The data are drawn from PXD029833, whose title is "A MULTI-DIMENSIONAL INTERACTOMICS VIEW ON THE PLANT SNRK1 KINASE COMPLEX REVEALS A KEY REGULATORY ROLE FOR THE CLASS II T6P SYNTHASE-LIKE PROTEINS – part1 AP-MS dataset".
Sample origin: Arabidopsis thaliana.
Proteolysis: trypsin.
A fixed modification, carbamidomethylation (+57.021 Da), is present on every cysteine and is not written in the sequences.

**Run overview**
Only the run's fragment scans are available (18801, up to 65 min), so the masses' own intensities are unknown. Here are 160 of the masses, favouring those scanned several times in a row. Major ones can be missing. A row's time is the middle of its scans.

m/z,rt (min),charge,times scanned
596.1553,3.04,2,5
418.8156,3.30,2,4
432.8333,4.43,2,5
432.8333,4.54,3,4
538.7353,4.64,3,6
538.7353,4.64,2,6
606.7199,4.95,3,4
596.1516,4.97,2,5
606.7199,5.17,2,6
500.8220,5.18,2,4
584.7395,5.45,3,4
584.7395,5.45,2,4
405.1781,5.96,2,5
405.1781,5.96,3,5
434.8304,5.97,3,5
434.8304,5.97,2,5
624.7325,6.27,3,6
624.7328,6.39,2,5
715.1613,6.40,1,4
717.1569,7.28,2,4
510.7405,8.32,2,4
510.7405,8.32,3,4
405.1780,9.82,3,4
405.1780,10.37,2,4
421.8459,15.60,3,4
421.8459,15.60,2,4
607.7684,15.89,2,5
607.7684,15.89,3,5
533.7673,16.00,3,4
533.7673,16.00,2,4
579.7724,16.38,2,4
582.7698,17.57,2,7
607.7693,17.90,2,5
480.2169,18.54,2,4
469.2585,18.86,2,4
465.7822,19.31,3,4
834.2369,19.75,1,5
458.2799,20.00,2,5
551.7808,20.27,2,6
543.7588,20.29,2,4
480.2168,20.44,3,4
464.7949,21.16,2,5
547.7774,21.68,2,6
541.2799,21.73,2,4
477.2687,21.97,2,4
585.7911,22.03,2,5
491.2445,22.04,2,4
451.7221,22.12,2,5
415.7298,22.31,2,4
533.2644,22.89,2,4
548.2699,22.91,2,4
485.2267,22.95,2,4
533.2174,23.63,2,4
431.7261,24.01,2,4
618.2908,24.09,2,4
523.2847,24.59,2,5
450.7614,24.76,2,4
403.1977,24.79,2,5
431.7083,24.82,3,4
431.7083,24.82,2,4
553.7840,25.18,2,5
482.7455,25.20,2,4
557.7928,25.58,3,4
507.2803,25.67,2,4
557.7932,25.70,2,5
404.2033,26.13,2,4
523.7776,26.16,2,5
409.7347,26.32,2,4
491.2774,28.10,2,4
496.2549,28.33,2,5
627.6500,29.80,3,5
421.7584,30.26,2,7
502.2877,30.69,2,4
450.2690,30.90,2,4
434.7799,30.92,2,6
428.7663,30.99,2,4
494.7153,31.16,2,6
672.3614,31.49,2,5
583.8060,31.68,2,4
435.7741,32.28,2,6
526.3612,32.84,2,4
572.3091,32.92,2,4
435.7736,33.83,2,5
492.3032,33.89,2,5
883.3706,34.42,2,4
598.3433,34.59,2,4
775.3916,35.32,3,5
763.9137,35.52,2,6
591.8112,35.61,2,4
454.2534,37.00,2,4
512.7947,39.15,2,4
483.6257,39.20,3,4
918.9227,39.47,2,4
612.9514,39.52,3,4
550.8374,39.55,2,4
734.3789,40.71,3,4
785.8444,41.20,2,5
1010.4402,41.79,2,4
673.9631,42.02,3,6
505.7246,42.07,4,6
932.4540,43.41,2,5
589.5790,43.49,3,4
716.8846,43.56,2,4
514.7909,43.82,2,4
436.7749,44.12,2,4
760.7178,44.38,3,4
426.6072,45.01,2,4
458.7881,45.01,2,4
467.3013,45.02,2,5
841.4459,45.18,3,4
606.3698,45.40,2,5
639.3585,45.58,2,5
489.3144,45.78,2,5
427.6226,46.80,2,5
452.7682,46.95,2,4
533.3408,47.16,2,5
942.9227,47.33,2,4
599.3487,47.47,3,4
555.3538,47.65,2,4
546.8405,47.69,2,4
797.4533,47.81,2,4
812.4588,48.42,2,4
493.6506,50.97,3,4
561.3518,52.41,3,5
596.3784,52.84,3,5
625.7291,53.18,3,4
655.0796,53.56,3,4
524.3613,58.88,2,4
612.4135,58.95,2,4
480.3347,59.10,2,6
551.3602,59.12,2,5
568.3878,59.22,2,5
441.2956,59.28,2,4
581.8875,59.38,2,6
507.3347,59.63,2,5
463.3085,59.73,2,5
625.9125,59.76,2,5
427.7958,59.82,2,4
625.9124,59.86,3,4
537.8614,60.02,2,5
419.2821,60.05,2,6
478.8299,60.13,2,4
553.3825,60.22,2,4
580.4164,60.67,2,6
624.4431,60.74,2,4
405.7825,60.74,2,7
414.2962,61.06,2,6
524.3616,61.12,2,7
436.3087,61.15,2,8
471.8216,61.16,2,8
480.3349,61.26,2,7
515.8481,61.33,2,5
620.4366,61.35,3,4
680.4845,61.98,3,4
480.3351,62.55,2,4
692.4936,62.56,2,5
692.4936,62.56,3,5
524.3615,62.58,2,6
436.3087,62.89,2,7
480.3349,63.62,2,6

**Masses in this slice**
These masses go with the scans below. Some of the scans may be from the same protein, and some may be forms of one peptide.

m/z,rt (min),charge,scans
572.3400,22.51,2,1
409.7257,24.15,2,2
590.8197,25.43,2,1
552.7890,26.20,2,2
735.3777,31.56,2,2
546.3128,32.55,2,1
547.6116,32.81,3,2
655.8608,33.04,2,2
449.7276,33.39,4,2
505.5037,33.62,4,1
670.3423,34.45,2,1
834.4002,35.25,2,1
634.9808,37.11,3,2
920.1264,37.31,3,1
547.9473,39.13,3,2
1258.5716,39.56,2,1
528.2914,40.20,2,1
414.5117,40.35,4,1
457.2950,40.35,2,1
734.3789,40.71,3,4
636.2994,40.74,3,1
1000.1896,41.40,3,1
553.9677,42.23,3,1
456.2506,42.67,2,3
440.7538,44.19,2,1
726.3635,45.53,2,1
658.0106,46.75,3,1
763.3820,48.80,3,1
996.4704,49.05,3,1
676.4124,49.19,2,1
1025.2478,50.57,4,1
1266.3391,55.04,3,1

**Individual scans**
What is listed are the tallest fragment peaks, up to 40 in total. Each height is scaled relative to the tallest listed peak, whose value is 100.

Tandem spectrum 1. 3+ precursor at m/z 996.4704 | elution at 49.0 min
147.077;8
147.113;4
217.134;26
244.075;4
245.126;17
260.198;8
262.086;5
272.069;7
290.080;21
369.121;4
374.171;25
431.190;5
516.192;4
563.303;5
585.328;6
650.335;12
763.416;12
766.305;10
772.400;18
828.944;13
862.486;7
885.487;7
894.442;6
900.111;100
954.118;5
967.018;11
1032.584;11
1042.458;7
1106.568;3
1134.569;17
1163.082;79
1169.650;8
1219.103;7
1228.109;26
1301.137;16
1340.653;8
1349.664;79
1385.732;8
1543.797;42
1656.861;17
Plausible peptides:
- ECPFEGGYDYLIGTSEHGLVISSSELK (very strong, 99%)
Source protein: hypothetical protein (AT9943_LOCUS19557, A0A7G2FF39)
Explained peaks:
mz,ion
147.113,y1
217.134,PF-CO internal
245.126,PF internal
260.198,y2
262.086,a2
272.069,b2-H2O
290.080,b2
369.121,b3-H2O
374.171,PFE internal
431.190,PFEG internal
516.192,b4-H2O
563.303,y5
585.328,y11++
650.335,y6
763.416,y7
772.400,y15++
828.944,y16++
862.486,y8
885.487,y17++
900.111,y25+++
967.018,y18++
1032.584,y10
1134.569,y21++
1163.082,y22++
1169.650,y11
1219.103,y23-NH3++
1301.137,y24++
1340.653,y25-H2O++
1349.664,y25++
1385.732,y13
1543.797,y15
1656.861,y16

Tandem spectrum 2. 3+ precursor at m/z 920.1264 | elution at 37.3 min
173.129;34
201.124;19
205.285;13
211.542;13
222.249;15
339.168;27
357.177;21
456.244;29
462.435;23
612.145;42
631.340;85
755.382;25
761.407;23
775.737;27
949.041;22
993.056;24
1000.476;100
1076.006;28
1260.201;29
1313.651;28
Plausible peptides: no confident match

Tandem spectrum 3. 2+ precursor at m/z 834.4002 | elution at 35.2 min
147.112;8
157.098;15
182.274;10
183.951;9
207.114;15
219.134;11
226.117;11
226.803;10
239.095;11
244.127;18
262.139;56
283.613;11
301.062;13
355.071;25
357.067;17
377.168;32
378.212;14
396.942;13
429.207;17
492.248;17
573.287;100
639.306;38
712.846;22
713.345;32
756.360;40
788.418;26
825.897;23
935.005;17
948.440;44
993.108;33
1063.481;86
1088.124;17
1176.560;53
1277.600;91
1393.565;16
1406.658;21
Plausible peptides:
- GVSFTIDCSKPVDDK (very strong, 99%)
Source protein: Large ribosomal subunit protein eL22y (RPL22C, Q9FE58) (or a close relative)
Explained peaks:
mz,ion
147.112,y1
157.098,b2
226.117,b3-H2O
244.127,b3
262.139,y2
377.168,y3
492.248,b5
573.287,y5
639.306,y11++
712.846,y12++
713.345,y12++ isotope
756.360,y13++
788.418,y7
825.897,p-NH3++
948.440,y8
1063.481,y9
1176.560,y10
1277.600,y11
1406.658,b13

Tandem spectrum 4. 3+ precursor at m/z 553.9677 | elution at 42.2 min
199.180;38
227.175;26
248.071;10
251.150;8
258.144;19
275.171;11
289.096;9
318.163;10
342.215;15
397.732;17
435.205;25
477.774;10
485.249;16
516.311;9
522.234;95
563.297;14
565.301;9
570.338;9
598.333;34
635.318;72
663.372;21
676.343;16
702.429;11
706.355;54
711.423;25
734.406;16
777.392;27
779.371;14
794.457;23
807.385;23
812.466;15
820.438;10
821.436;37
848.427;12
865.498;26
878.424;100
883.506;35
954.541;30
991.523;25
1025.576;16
Plausible peptides:
- YAIHLITAAALSCQK (very strong, 99%)
Source protein: RuvB-like helicase (AN1_LOCUS27104, A0A654GEZ2)
Explained peaks:
mz,ion
199.180,LI-CO internal
227.175,LI internal
248.071,SC internal
251.150,IH internal
258.144,y2-NH3
275.171,y2
289.096,CQ internal
318.163,y5++
397.732,b7-H2O++
435.205,y3
477.774,b9++
485.249,b4
522.234,y4
570.338,a5
598.333,b5
635.318,y5
706.355,y6
711.423,b6
777.392,y7
794.457,b7-H2O
812.466,b7
848.427,y8
865.498,b8-H2O
883.506,b8
954.541,b9
1025.576,b10

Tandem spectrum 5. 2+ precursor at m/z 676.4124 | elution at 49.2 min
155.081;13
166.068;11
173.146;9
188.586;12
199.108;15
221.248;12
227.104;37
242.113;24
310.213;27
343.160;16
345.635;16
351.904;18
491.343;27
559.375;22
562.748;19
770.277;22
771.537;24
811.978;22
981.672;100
Plausible peptides:
- SGPEPIVISIVLK (strong, 90%)
Source protein: hypothetical protein (AT9943_LOCUS22775, A0A7G2FI01)
Explained peaks:
mz,ion
155.081,GP internal
199.108,PE-CO internal
227.104,PE internal
242.113,b3
310.213,PIV internal
491.343,y9++
559.375,y5
771.537,y7
981.672,y9

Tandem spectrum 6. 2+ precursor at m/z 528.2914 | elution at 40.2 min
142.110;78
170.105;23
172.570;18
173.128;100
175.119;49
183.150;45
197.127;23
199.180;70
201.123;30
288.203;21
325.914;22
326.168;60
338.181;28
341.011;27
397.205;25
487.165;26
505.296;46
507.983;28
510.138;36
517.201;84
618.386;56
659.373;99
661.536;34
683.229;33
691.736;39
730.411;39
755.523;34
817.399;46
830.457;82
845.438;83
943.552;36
Plausible peptides:
- PLDAPHHLR (very strong, 99%)
Source protein: hypothetical protein (AT9943_LOCUS19557, A0A7G2FF39)
Explained peaks:
mz,ion
175.119,y1
183.150,a2
288.203,y2
326.168,b3
397.205,b4
659.373,y5
730.411,y6
845.438,y7

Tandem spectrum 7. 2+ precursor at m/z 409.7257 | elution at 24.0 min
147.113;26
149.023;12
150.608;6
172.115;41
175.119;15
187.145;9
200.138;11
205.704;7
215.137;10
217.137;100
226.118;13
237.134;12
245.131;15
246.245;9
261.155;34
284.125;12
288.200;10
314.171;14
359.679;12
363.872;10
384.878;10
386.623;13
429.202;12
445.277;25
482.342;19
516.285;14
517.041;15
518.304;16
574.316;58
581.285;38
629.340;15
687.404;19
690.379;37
Plausible peptides:
- MIEALNK (strong, 95%)
Source protein: RuvB-like helicase (AN1_LOCUS27104, A0A654GEZ2)
Explained peaks:
mz,ion
147.113,y1
217.137,a2
245.131,b2
261.155,y2
314.171,IEA internal
445.277,y4
574.316,y5
687.404,y6

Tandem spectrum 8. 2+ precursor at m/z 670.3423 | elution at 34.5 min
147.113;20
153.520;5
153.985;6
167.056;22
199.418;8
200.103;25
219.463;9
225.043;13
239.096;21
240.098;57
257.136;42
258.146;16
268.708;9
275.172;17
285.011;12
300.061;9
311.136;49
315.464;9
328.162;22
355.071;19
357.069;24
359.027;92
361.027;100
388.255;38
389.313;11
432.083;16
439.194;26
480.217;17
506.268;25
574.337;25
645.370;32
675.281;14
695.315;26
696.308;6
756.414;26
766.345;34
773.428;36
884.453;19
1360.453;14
Plausible peptides:
- (pyro)-QQAQQQAWLQK (very strong, 99%)
Source protein: Eukaryotic translation initiation factor 3 subunit H (TIF3H1, Q9C5Z2)
Explained peaks:
mz,ion
147.113,y1
200.103,QA internal
240.098,b2
258.146,y2-NH3
275.172,y2
311.136,b3
328.162,QAQ internal
388.255,y3
439.194,b4
574.337,y4
645.370,y5
695.315,b6
766.345,b7
773.428,y6
884.453,y7-NH3

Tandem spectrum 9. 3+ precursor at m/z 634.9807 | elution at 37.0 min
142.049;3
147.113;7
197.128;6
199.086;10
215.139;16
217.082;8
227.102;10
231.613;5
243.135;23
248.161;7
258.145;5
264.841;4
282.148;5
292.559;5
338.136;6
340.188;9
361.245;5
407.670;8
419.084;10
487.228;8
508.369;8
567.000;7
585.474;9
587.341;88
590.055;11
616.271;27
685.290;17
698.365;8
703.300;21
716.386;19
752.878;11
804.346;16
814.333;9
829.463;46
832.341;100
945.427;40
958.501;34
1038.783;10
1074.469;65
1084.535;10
Plausible peptides:
- RSQDESELELEPELTK (very strong, 99%)
Source protein: hypothetical protein (AT9943_LOCUS19557, A0A7G2FF39)
Explained peaks:
mz,ion
147.113,y1
197.128,LT-H2O internal
215.139,LT internal
217.082,ES internal
227.102,EP internal
243.135,EL internal
248.161,y2
340.188,LEP internal
361.245,y3
407.670,b7-H2O++
487.228,b4
587.341,y5
616.271,b5
685.290,b6-H2O
698.365,y6-H2O
703.300,b6
716.386,y6
804.346,a7
814.333,b7-H2O
829.463,y7
832.341,b7
945.427,b8
958.501,y8
1074.469,b9

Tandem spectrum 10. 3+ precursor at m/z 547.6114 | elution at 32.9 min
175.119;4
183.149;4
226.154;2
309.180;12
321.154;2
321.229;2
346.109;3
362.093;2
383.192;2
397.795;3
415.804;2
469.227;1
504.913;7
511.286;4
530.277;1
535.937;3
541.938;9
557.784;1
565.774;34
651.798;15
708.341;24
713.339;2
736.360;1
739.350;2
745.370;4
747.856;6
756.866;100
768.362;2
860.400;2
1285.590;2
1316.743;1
Plausible peptides:
- KPLGDNRDIYMYR (very strong, 99%)
Source protein: FCS-Like Zinc finger 1 (FLZ1, Q9FGQ9)
Explained peaks:
mz,ion
175.119,y1
226.154,b2
321.154,y2-NH3
321.229,b3-H2O
383.192,PLGD internal
469.227,y3
504.913,y12+++
511.286,b5
541.938,p-NH3+++
565.774,y8++
651.798,y10++
708.341,y11++
745.370,y5
747.856,y12-H2O++
756.866,y12++
860.400,y6

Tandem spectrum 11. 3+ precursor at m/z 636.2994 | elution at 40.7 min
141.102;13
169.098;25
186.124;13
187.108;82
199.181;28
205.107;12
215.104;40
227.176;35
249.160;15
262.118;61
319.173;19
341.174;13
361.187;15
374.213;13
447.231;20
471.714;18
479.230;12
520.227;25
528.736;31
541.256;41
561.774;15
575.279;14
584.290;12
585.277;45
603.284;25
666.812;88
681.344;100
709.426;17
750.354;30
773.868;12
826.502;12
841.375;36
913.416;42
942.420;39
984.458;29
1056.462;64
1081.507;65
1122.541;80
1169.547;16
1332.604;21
Plausible peptides:
- DVFNVYLNTCPHQGSR (very strong, 99%)
Source protein: hypothetical protein (AT9943_LOCUS19557, A0A7G2FF39)
Explained peaks:
mz,ion
187.108,a2
215.104,b2
262.118,FN internal
319.173,y3
341.174,y6++
361.187,VFN internal
447.231,y4
471.714,y8++
520.227,y9-NH3++
528.736,y9++
575.279,b5
584.290,y5
585.277,y10++
666.812,y11++
681.344,y6
841.375,y7
942.420,y8
1056.462,y9
1169.547,y10
1332.604,y11

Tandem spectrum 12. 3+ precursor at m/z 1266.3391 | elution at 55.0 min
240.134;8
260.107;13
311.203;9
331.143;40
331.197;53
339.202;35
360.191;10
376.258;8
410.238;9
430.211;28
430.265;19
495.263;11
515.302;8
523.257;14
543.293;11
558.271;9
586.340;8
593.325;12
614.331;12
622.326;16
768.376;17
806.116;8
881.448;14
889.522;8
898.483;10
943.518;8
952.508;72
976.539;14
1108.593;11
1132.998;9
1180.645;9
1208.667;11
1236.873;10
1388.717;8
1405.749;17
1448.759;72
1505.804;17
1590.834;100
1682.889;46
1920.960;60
Plausible peptides:
- GLCVIAGNISPIDVITHLPILCEEAGVPYVYVPSK with an M+3 precursor (strong, 90%)
Source protein: H/ACA ribonucleoprotein complex subunit 2-like protein (At5g08180, Q9LEY9)
Explained peaks:
mz,ion
260.107,CV internal
331.143,b3
331.197,y3
360.191,VPY internal
430.211,b4
430.265,y4
515.302,a5
523.257,PYVY internal
543.293,b5
586.340,a6
593.325,y5
614.331,b6
622.326,PYVYV internal
768.376,b8-NH3
881.448,b9-NH3
898.483,b9
952.508,y8
1108.593,y10
1448.759,y26++
1505.804,b15-NH3
1590.834,y29++
1682.889,b31++
1920.960,y17

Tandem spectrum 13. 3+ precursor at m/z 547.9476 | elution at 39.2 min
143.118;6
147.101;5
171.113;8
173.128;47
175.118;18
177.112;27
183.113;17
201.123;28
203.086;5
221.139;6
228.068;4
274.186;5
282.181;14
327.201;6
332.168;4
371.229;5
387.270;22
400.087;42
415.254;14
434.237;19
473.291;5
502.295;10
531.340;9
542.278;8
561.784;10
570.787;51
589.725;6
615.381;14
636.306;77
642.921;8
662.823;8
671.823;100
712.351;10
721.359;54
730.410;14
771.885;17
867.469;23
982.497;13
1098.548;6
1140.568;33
Plausible peptides:
- VTVAMGTDHDLDLVR (very strong, 99%)
Source protein: hypothetical protein (AT9943_LOCUS19557, A0A7G2FF39)
Explained peaks:
mz,ion
143.118,VA-CO internal
171.113,VA internal
173.128,a2
175.118,y1
183.113,b2-H2O
201.123,b2
203.086,AM internal
274.186,y2
282.181,b3-H2O
371.229,b4
387.270,y3
434.237,y7++
502.295,y4
542.278,y9++
561.784,y10-H2O++
570.787,y10++
615.381,y5
636.306,y11++
662.823,y12-H2O++
671.823,y12++
712.351,y13-H2O++
721.359,y13++
730.410,y6
771.885,y14++
867.469,y7
982.497,y8
1140.568,y10

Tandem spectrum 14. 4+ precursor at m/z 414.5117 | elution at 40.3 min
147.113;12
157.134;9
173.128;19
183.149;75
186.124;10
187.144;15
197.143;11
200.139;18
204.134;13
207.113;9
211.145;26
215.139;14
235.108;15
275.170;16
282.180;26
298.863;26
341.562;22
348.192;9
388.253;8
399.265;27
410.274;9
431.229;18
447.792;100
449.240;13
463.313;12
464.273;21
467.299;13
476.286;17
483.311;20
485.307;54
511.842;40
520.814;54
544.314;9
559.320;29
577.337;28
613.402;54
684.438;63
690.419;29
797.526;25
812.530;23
Plausible peptides:
- KYAITLAPIAKPLAGK (very strong, 99%)
Source protein: H/ACA ribonucleoprotein complex subunit 2-like protein (At5g08180, Q9LEY9)
Explained peaks:
mz,ion
147.113,y1
183.149,PI-CO internal
186.124,y2-H2O
187.144,IT-CO internal
200.139,AK internal
204.134,y2
207.113,YA-CO internal
211.145,PI internal
215.139,IT internal
235.108,YA internal
275.170,y3
282.180,LAP internal
298.863,y9+++
348.192,YAI internal
388.253,y4
399.265,y8++
410.274,PIAK internal
447.792,y9++
449.240,YAIT internal
476.286,b4
483.311,y10++
485.307,y5
559.320,b5-H2O
577.337,b5
613.402,y6
684.438,y7
690.419,b6
797.526,y8

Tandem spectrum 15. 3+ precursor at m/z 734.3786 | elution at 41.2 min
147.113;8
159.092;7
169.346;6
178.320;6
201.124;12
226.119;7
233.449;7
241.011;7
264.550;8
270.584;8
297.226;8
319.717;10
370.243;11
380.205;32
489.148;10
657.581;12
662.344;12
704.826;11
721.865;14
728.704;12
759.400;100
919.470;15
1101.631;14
Plausible peptides:
- KLQDGWLSN(deam)GDKVPPAEFAK (weak, 60%)
Source protein: Peptidyl-prolyl cis-trans isomerase (At1g26550, A0A178WE75), if the peptide is right
Explained peaks:
mz,ion
147.113,y1
159.092,imm(W)
201.124,y2-NH3
370.243,b3
380.205,y7++
662.344,y6
721.865,b13++
728.704,p-NH3+++
759.400,y7

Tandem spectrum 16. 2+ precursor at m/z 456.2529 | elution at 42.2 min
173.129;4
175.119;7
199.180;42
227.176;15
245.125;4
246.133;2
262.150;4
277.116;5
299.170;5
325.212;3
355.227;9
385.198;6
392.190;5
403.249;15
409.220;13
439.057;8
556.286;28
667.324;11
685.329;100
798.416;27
Plausible peptides:
- LLEFFSR (very strong, 99%)
Source protein: UBP1-associated protein 2B (UBA2B, O80678)
Explained peaks:
mz,ion
175.119,y1
199.180,a2
227.176,b2
245.125,y2-NH3
262.150,y2
277.116,EF internal
392.190,y3-NH3
409.220,y3
556.286,y4
667.324,y5-H2O
685.329,y5
798.416,y6

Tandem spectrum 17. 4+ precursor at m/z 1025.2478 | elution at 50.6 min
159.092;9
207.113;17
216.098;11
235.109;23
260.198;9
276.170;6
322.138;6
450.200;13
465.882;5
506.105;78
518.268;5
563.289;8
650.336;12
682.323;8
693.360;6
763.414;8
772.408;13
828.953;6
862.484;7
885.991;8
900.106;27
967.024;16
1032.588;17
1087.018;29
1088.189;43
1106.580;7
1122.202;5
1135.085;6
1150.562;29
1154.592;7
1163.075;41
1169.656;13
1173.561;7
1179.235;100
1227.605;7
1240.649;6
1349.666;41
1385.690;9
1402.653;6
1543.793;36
Relative to scan 1, this peptide measures about 1110.57 Da heavier. Shared peaks include that scan's y11, y15, y15++, y16++, y18++, y22++, y25++ and y25+++.
Plausible peptides:
- YASQLSSVFKECPFEGGYDYLIGTSEHGLVISSSELK (very strong, 99%)
Source protein: hypothetical protein (AT9943_LOCUS19557, A0A7G2FF39)
Explained peaks:
mz,ion
207.113,a2
216.098,SQ internal
235.109,b2
260.198,y2
276.170,FK internal
322.138,b3
450.200,b4
563.289,b5
650.336,y6
693.360,y13++
763.414,y7
772.408,y15++
828.953,y16++
862.484,y8
900.106,y25+++
967.024,y18++
1032.588,y10
1088.189,y29+++
1154.592,y22-NH3++
1163.075,y22++
1169.656,y11
1179.235,b32+++
1227.605,y23++
1349.666,y25++
1543.793,y15

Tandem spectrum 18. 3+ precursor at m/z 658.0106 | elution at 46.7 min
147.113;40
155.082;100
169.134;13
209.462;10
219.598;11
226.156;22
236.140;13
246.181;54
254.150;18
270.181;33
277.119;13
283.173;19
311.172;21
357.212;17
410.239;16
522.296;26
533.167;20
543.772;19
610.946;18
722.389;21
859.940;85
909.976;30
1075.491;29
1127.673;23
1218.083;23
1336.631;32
Plausible peptides:
- GPVGVILFNHSDVDFEVK (very strong, 99%)
Source protein: Deoxyuridine 5'-triphosphate nucleotidohydrolase (AN1_LOCUS15031, A0A654FDH8)
Explained peaks:
mz,ion
147.113,y1
155.082,b2
226.156,a3
236.140,b3-H2O
246.181,y2
254.150,b3
270.181,GVI internal
277.119,FE internal
311.172,b4
357.212,y3-H2O
410.239,b5
522.296,y4
859.940,y15++
1075.491,y9
1336.631,y11

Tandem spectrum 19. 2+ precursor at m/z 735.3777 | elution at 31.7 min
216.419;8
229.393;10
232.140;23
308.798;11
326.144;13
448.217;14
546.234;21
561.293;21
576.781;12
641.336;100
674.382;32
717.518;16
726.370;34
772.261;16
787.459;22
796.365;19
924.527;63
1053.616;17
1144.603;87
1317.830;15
Plausible peptides:
- STHGYHIILSEGR (very strong, 99%)
Source protein: Peptidyl-prolyl cis-trans isomerase (At1g26550, A0A178WE75)
Explained peaks:
mz,ion
232.140,y2
326.144,b3
448.217,y4
546.234,b5
561.293,y5
641.336,y11++
674.382,y6
726.370,p-H2O++
787.459,y7
796.365,b7
924.527,y8
1144.603,y10

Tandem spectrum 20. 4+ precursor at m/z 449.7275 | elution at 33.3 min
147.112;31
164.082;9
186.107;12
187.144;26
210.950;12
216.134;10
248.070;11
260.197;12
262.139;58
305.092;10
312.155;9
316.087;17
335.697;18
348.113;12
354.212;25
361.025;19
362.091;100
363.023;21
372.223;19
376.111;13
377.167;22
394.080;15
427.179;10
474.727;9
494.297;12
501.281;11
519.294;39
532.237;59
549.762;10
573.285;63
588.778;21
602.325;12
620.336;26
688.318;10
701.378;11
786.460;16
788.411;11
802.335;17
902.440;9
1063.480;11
Against scan 3, this peptide measures about 128.10 Da heavier. Shared peaks include that scan's y1, y2, y3, y5, y7 and y9. Moved by the same mass: that scan's b3 to 372.223 (b4 here), b5 to 620.336 (b6 here).
Plausible peptides:
- KGVSFTIDCSKPVDDK (very strong, 99%)
Source protein: Large ribosomal subunit protein eL22y (RPL22C, Q9FE58) (or a close relative)
Explained peaks:
mz,ion
147.112,y1
216.134,SK internal
248.070,CS internal
262.139,y2
312.155,PVD internal
354.212,b4-H2O
372.223,b4
377.167,y3
427.179,PVDD internal
474.727,y8++
501.281,b5-H2O
519.294,b5
532.237,y9++
573.285,y5
588.778,y10++
602.325,b6-H2O
620.336,b6
701.378,y6
788.411,y7
1063.480,y9

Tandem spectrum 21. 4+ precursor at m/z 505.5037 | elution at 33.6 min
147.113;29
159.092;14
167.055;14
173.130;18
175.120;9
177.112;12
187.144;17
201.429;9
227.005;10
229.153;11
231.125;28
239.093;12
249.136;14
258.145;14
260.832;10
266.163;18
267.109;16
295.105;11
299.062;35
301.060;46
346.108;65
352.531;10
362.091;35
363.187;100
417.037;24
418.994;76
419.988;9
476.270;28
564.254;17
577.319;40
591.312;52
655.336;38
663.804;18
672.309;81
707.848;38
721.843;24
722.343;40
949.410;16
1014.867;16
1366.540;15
Plausible peptides:
- KHEWEQYREGVTLSEK (very strong, 99%)
Source protein: hypothetical protein (AT9943_LOCUS19557, A0A7G2FF39)
Explained peaks:
mz,ion
147.113,y1
159.092,imm(W)
249.136,b2-NH3
258.145,y2-H2O
266.163,b2
267.109,HE internal
363.187,y3
476.270,y4
564.254,b4-NH3
577.319,y5
591.312,y10++
655.336,y11++
663.804,b10-NH3++
672.309,b10++
721.843,b11++
722.343,b11++ isotope

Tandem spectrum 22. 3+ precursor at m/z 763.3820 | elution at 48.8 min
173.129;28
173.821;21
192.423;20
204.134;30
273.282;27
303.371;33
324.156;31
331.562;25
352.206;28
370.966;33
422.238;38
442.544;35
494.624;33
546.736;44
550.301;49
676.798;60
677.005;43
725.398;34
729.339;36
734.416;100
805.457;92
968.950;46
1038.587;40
Plausible peptides:
- ICESKPYFEESLAAIQAFGK (strong, 90%)
Source protein: Pentatricopeptide repeat-containing protein At1g80270, mitochondrial (At1g80270, Q9C977)
Explained peaks:
mz,ion
204.134,y2
422.238,y4
550.301,y5
676.798,b11-H2O++
734.416,y7
805.457,y8

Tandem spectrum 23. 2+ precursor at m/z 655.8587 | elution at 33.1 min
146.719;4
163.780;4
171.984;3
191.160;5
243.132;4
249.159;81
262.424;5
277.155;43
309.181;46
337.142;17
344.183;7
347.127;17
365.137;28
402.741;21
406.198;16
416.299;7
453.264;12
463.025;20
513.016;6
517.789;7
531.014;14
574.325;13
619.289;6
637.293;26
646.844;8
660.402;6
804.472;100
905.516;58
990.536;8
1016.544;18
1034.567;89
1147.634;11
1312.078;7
Plausible peptides:
- YLETPQYLRK (very strong, 99%)
Source protein: hypothetical protein (AT9943_LOCUS19557, A0A7G2FF39)
Explained peaks:
mz,ion
243.132,LE internal
249.159,a2
277.155,b2
344.183,LET internal
402.741,y6++
406.198,b3
416.299,y3
453.264,y7++
517.789,y8++
574.325,y9++
646.844,p-H2O++
804.472,y6
905.516,y7
1016.544,y8-H2O
1034.567,y8
1147.634,y9

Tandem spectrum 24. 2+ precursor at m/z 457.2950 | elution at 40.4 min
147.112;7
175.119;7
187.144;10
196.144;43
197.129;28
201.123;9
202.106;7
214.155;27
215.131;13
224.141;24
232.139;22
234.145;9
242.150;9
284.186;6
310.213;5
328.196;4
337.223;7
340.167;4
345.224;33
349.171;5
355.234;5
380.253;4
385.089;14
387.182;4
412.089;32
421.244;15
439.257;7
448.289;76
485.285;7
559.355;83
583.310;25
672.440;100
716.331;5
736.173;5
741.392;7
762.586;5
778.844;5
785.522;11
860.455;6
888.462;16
Plausible peptides:
- QLLTLIGR (very strong, 99%)
Source protein: RuvB-like helicase (AN1_LOCUS27104, A0A654GEZ2)
Explained peaks:
mz,ion
175.119,y1
214.155,a2
224.141,b2-H2O
232.139,y2
242.150,b2
328.196,y3-NH3
337.223,b3-H2O
345.224,y3
355.234,b3
439.257,b4-NH3
448.289,p-H2O++
559.355,y5
672.440,y6
785.522,y7

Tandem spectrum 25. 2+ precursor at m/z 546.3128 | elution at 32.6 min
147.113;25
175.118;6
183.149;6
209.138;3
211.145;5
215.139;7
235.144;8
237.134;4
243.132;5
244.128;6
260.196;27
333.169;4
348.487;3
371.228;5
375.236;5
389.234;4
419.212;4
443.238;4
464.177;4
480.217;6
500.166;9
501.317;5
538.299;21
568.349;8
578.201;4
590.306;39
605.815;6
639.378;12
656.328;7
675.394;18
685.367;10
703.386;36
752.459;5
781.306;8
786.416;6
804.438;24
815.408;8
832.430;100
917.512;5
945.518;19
Plausible peptides:
- RASGAFIELK (strong, 85%)
Source protein: Uncharacterized protein (A0MDK9)
Explained peaks:
mz,ion
147.113,y1
215.139,IE-CO internal
243.132,IE internal
260.196,y2
371.228,y3-H2O
389.234,y3
443.238,b5
590.306,b6
675.394,a7
685.367,b7-H2O
703.386,b7
804.438,a8
815.408,b8-NH3
832.430,b8
917.512,y9-H2O
945.518,b9
Looks chimeric with: HVNEEDGATFYVTR/3 at m/z 546.59, with y1 175.118, b2 237.134, y3 375.236, b4 480.217, y4 538.299, b7 781.306, y6 786.416

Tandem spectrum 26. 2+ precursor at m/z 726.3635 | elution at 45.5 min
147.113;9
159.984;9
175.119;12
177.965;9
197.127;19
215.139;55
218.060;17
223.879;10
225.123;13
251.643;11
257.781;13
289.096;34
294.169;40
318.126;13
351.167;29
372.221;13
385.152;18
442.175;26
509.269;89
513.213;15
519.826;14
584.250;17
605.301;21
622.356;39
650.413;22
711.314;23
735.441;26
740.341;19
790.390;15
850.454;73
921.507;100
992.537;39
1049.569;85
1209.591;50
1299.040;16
Plausible peptides:
- ELCGAADLISQFK (very strong, 99%)
Source protein: Mediator of RNA polymerase II transcription subunit 19a (MED19A, Q9FMP0)
Explained peaks:
mz,ion
147.113,y1
215.139,a2
218.060,CG internal
225.123,b2-H2O
289.096,CGA internal
385.152,b3-H2O
442.175,b4-H2O
509.269,y4
513.213,b5-H2O
584.250,b6-H2O
605.301,y11++
622.356,y5
735.441,y6
850.454,y7
921.507,y8
992.537,y9
1049.569,y10
1209.591,y11

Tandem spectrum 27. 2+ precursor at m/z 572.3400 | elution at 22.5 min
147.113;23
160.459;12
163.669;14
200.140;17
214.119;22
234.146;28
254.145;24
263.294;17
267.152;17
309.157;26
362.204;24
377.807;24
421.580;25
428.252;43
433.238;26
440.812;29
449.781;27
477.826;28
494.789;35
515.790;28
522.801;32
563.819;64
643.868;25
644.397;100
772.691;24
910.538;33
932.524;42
Plausible peptides:
- VNSAKPISLSK (very strong, 99%)
Source protein: Uncharacterized protein (A0MDK9)
Explained peaks:
mz,ion
147.113,y1
214.119,b2
234.146,y2
644.397,y6
910.538,b9

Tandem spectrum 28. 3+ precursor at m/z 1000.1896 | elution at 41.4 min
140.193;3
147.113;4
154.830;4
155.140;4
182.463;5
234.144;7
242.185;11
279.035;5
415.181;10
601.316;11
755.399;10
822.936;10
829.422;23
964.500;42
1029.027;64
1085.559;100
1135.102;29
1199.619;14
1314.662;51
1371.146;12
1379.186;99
Plausible peptides:
- IKEETEVIEGEVVEVQIDRPASSGVASK (strong, 90%)
Source protein: RuvB-like helicase (AN1_LOCUS27104, A0A654GEZ2)
Explained peaks:
mz,ion
147.113,y1
234.144,y2
242.185,b2
415.181,EGEV internal
601.316,b5
829.422,b7
964.500,y19++
1029.027,y20++
1085.559,y21++
1135.102,y22++
1199.619,y23++
1314.662,y25++
1379.186,y26++

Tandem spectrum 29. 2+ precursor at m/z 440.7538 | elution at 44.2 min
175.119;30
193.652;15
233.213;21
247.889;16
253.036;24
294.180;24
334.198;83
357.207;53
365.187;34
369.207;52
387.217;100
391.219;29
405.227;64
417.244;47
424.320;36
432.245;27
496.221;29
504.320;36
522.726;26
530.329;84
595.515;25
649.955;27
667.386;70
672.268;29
Plausible peptides: not identified

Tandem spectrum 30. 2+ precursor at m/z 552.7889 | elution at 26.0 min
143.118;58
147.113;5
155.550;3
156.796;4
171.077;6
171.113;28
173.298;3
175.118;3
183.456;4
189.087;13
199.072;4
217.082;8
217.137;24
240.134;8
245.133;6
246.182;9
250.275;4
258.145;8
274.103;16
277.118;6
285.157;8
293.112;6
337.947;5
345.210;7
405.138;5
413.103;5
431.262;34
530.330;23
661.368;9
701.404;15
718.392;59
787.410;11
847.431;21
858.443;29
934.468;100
Plausible peptides:
- AVSEGMVGQVK (very strong, 99%)
Source protein: RuvB-like helicase (AN1_LOCUS27104, A0A654GEZ2)
Explained peaks:
mz,ion
143.118,a2
147.113,y1
171.113,b2
189.087,SE-CO internal
199.072,SE-H2O internal
217.082,SE internal
240.134,b3-H2O
246.182,y2
258.145,b3
274.103,SEG internal
285.157,VGQ internal
431.262,y4
530.330,y5
661.368,y6
718.392,y7
847.431,y8
934.468,y9

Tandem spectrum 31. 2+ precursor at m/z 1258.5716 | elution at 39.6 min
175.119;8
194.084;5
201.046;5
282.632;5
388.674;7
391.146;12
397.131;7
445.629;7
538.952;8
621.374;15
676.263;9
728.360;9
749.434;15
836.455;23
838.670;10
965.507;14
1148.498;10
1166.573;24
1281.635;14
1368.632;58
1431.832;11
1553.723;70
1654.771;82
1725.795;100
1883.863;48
Plausible peptides:
- SSSEIESAATNASDSNESGASFLVR (very strong, 99%)
Source protein: hypothetical protein (AT9943_LOCUS19557, A0A7G2FF39)
Explained peaks:
mz,ion
175.119,y1
391.146,b4
621.374,y5
749.434,y7
836.455,y8
965.507,y9
1148.498,b12
1166.573,y11
1368.632,y13
1553.723,y15
1654.771,y16
1725.795,y17
1883.863,y19

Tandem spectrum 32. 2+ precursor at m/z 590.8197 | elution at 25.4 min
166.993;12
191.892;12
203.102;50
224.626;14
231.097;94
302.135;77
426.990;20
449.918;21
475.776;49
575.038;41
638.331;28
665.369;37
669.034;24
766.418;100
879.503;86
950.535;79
Plausible peptides:
- TEALTQSFRK (strong, 90%)
Source protein: RuvB-like helicase (AN1_LOCUS27104, A0A654GEZ2)
Explained peaks:
mz,ion
203.102,a2
231.097,b2
302.135,b3
475.776,y8++
665.369,y5
766.418,y6
879.503,y7
950.535,y8

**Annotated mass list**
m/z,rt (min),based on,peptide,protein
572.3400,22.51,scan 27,VNSAKPISLSK,Uncharacterized protein (A0MDK9)
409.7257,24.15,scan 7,MIEALNK,RuvB-like helicase (A0A654GEZ2)
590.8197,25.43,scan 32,TEALTQSFRK,RuvB-like helicase (A0A654GEZ2)
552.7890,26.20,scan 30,AVSEGMVGQVK,RuvB-like helicase (A0A654GEZ2)
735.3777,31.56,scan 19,STHGYHIILSEGR,Peptidyl-prolyl cis-trans isomerase (A0A178WE75)
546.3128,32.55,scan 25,RASGAFIELK,Uncharacterized protein (A0MDK9)
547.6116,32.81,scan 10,KPLGDNRDIYMYR,FLZ1
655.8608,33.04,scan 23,YLETPQYLRK,hypothetical protein (A0A7G2FF39)
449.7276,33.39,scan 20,KGVSFTIDCSKPVDDK,RPL22C (or a close relative)
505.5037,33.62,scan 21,KHEWEQYREGVTLSEK,hypothetical protein (A0A7G2FF39)
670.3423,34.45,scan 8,(pyro)-QQAQQQAWLQK,TIF3H1
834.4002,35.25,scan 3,GVSFTIDCSKPVDDK,RPL22C (or a close relative)
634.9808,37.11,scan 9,RSQDESELELEPELTK,hypothetical protein (A0A7G2FF39)
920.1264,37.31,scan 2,unlabelled,-
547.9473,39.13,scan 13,VTVAMGTDHDLDLVR,hypothetical protein (A0A7G2FF39)
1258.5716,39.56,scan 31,SSSEIESAATNASDSNESGASFLVR,hypothetical protein (A0A7G2FF39)
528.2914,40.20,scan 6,PLDAPHHLR,hypothetical protein (A0A7G2FF39)
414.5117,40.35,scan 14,KYAITLAPIAKPLAGK,At5g08180
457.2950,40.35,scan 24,QLLTLIGR,RuvB-like helicase (A0A654GEZ2)
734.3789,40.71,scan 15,KLQDGWLSN(deam)GDKVPPAEFAK (uncertain),"Peptidyl-prolyl cis-trans isomerase (A0A178WE75), if the peptide is right"
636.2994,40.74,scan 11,DVFNVYLNTCPHQGSR,hypothetical protein (A0A7G2FF39)
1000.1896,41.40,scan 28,IKEETEVIEGEVVEVQIDRPASSGVASK,RuvB-like helicase (A0A654GEZ2)
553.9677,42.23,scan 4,YAIHLITAAALSCQK,RuvB-like helicase (A0A654GEZ2)
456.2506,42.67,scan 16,LLEFFSR,UBA2B
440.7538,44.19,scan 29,unlabelled,-
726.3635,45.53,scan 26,ELCGAADLISQFK,MED19A
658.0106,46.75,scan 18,GPVGVILFNHSDVDFEVK,Deoxyuridine 5'-triphosphate nucleotidohydrolase (A0A654FDH8)
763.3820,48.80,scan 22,ICESKPYFEESLAAIQAFGK,At1g80270
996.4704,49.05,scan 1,ECPFEGGYDYLIGTSEHGLVISSSELK,hypothetical protein (A0A7G2FF39)
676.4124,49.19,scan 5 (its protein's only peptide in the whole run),SGPEPIVISIVLK,hypothetical protein (A0A7G2FI01) (rests on one peptide)
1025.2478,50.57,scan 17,YASQLSSVFKECPFEGGYDYLIGTSEHGLVISSSELK,hypothetical protein (A0A7G2FF39)
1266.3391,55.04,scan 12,GLCVIAGNISPIDVITHLPILCEEAGVPYVYVPSK with an M+3 precursor,At5g08180

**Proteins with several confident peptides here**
- Scans 1, 6, 9, 11, 13, 17, 21, 23 and 31: 9 peptides of hypothetical protein (AT9943_LOCUS19557, A0A7G2FF39). These scans cover residues 7-22, 176-200, 204-213, 230-254, 283-297, 319-355 and 389-404 of its 430 residues.
- Scans 3 and 20: 2 peptides of Large ribosomal subunit protein eL22y (RPL22C, Q9FE58). These scans cover residues 14-29 of its 124 residues. Each could also come from a close relative.
- Scans 4, 7, 24, 28, 30 and 32: 6 peptides of RuvB-like helicase (AN1_LOCUS27104, A0A654GEZ2). These scans cover residues 37-47, 112-121, 127-154, 175-181, 385-392 and 398-412 of its 469 residues.
- Scans 12 and 14: 2 peptides of H/ACA ribonucleoprotein complex subunit 2-like protein (At5g08180, Q9LEY9). These scans cover residues 17-32 and 68-102 of its 156 residues.
- Scans 25 and 27: 2 peptides of Uncharacterized protein (A0MDK9). These scans cover residues 8-18 and 43-52 of its 97 residues.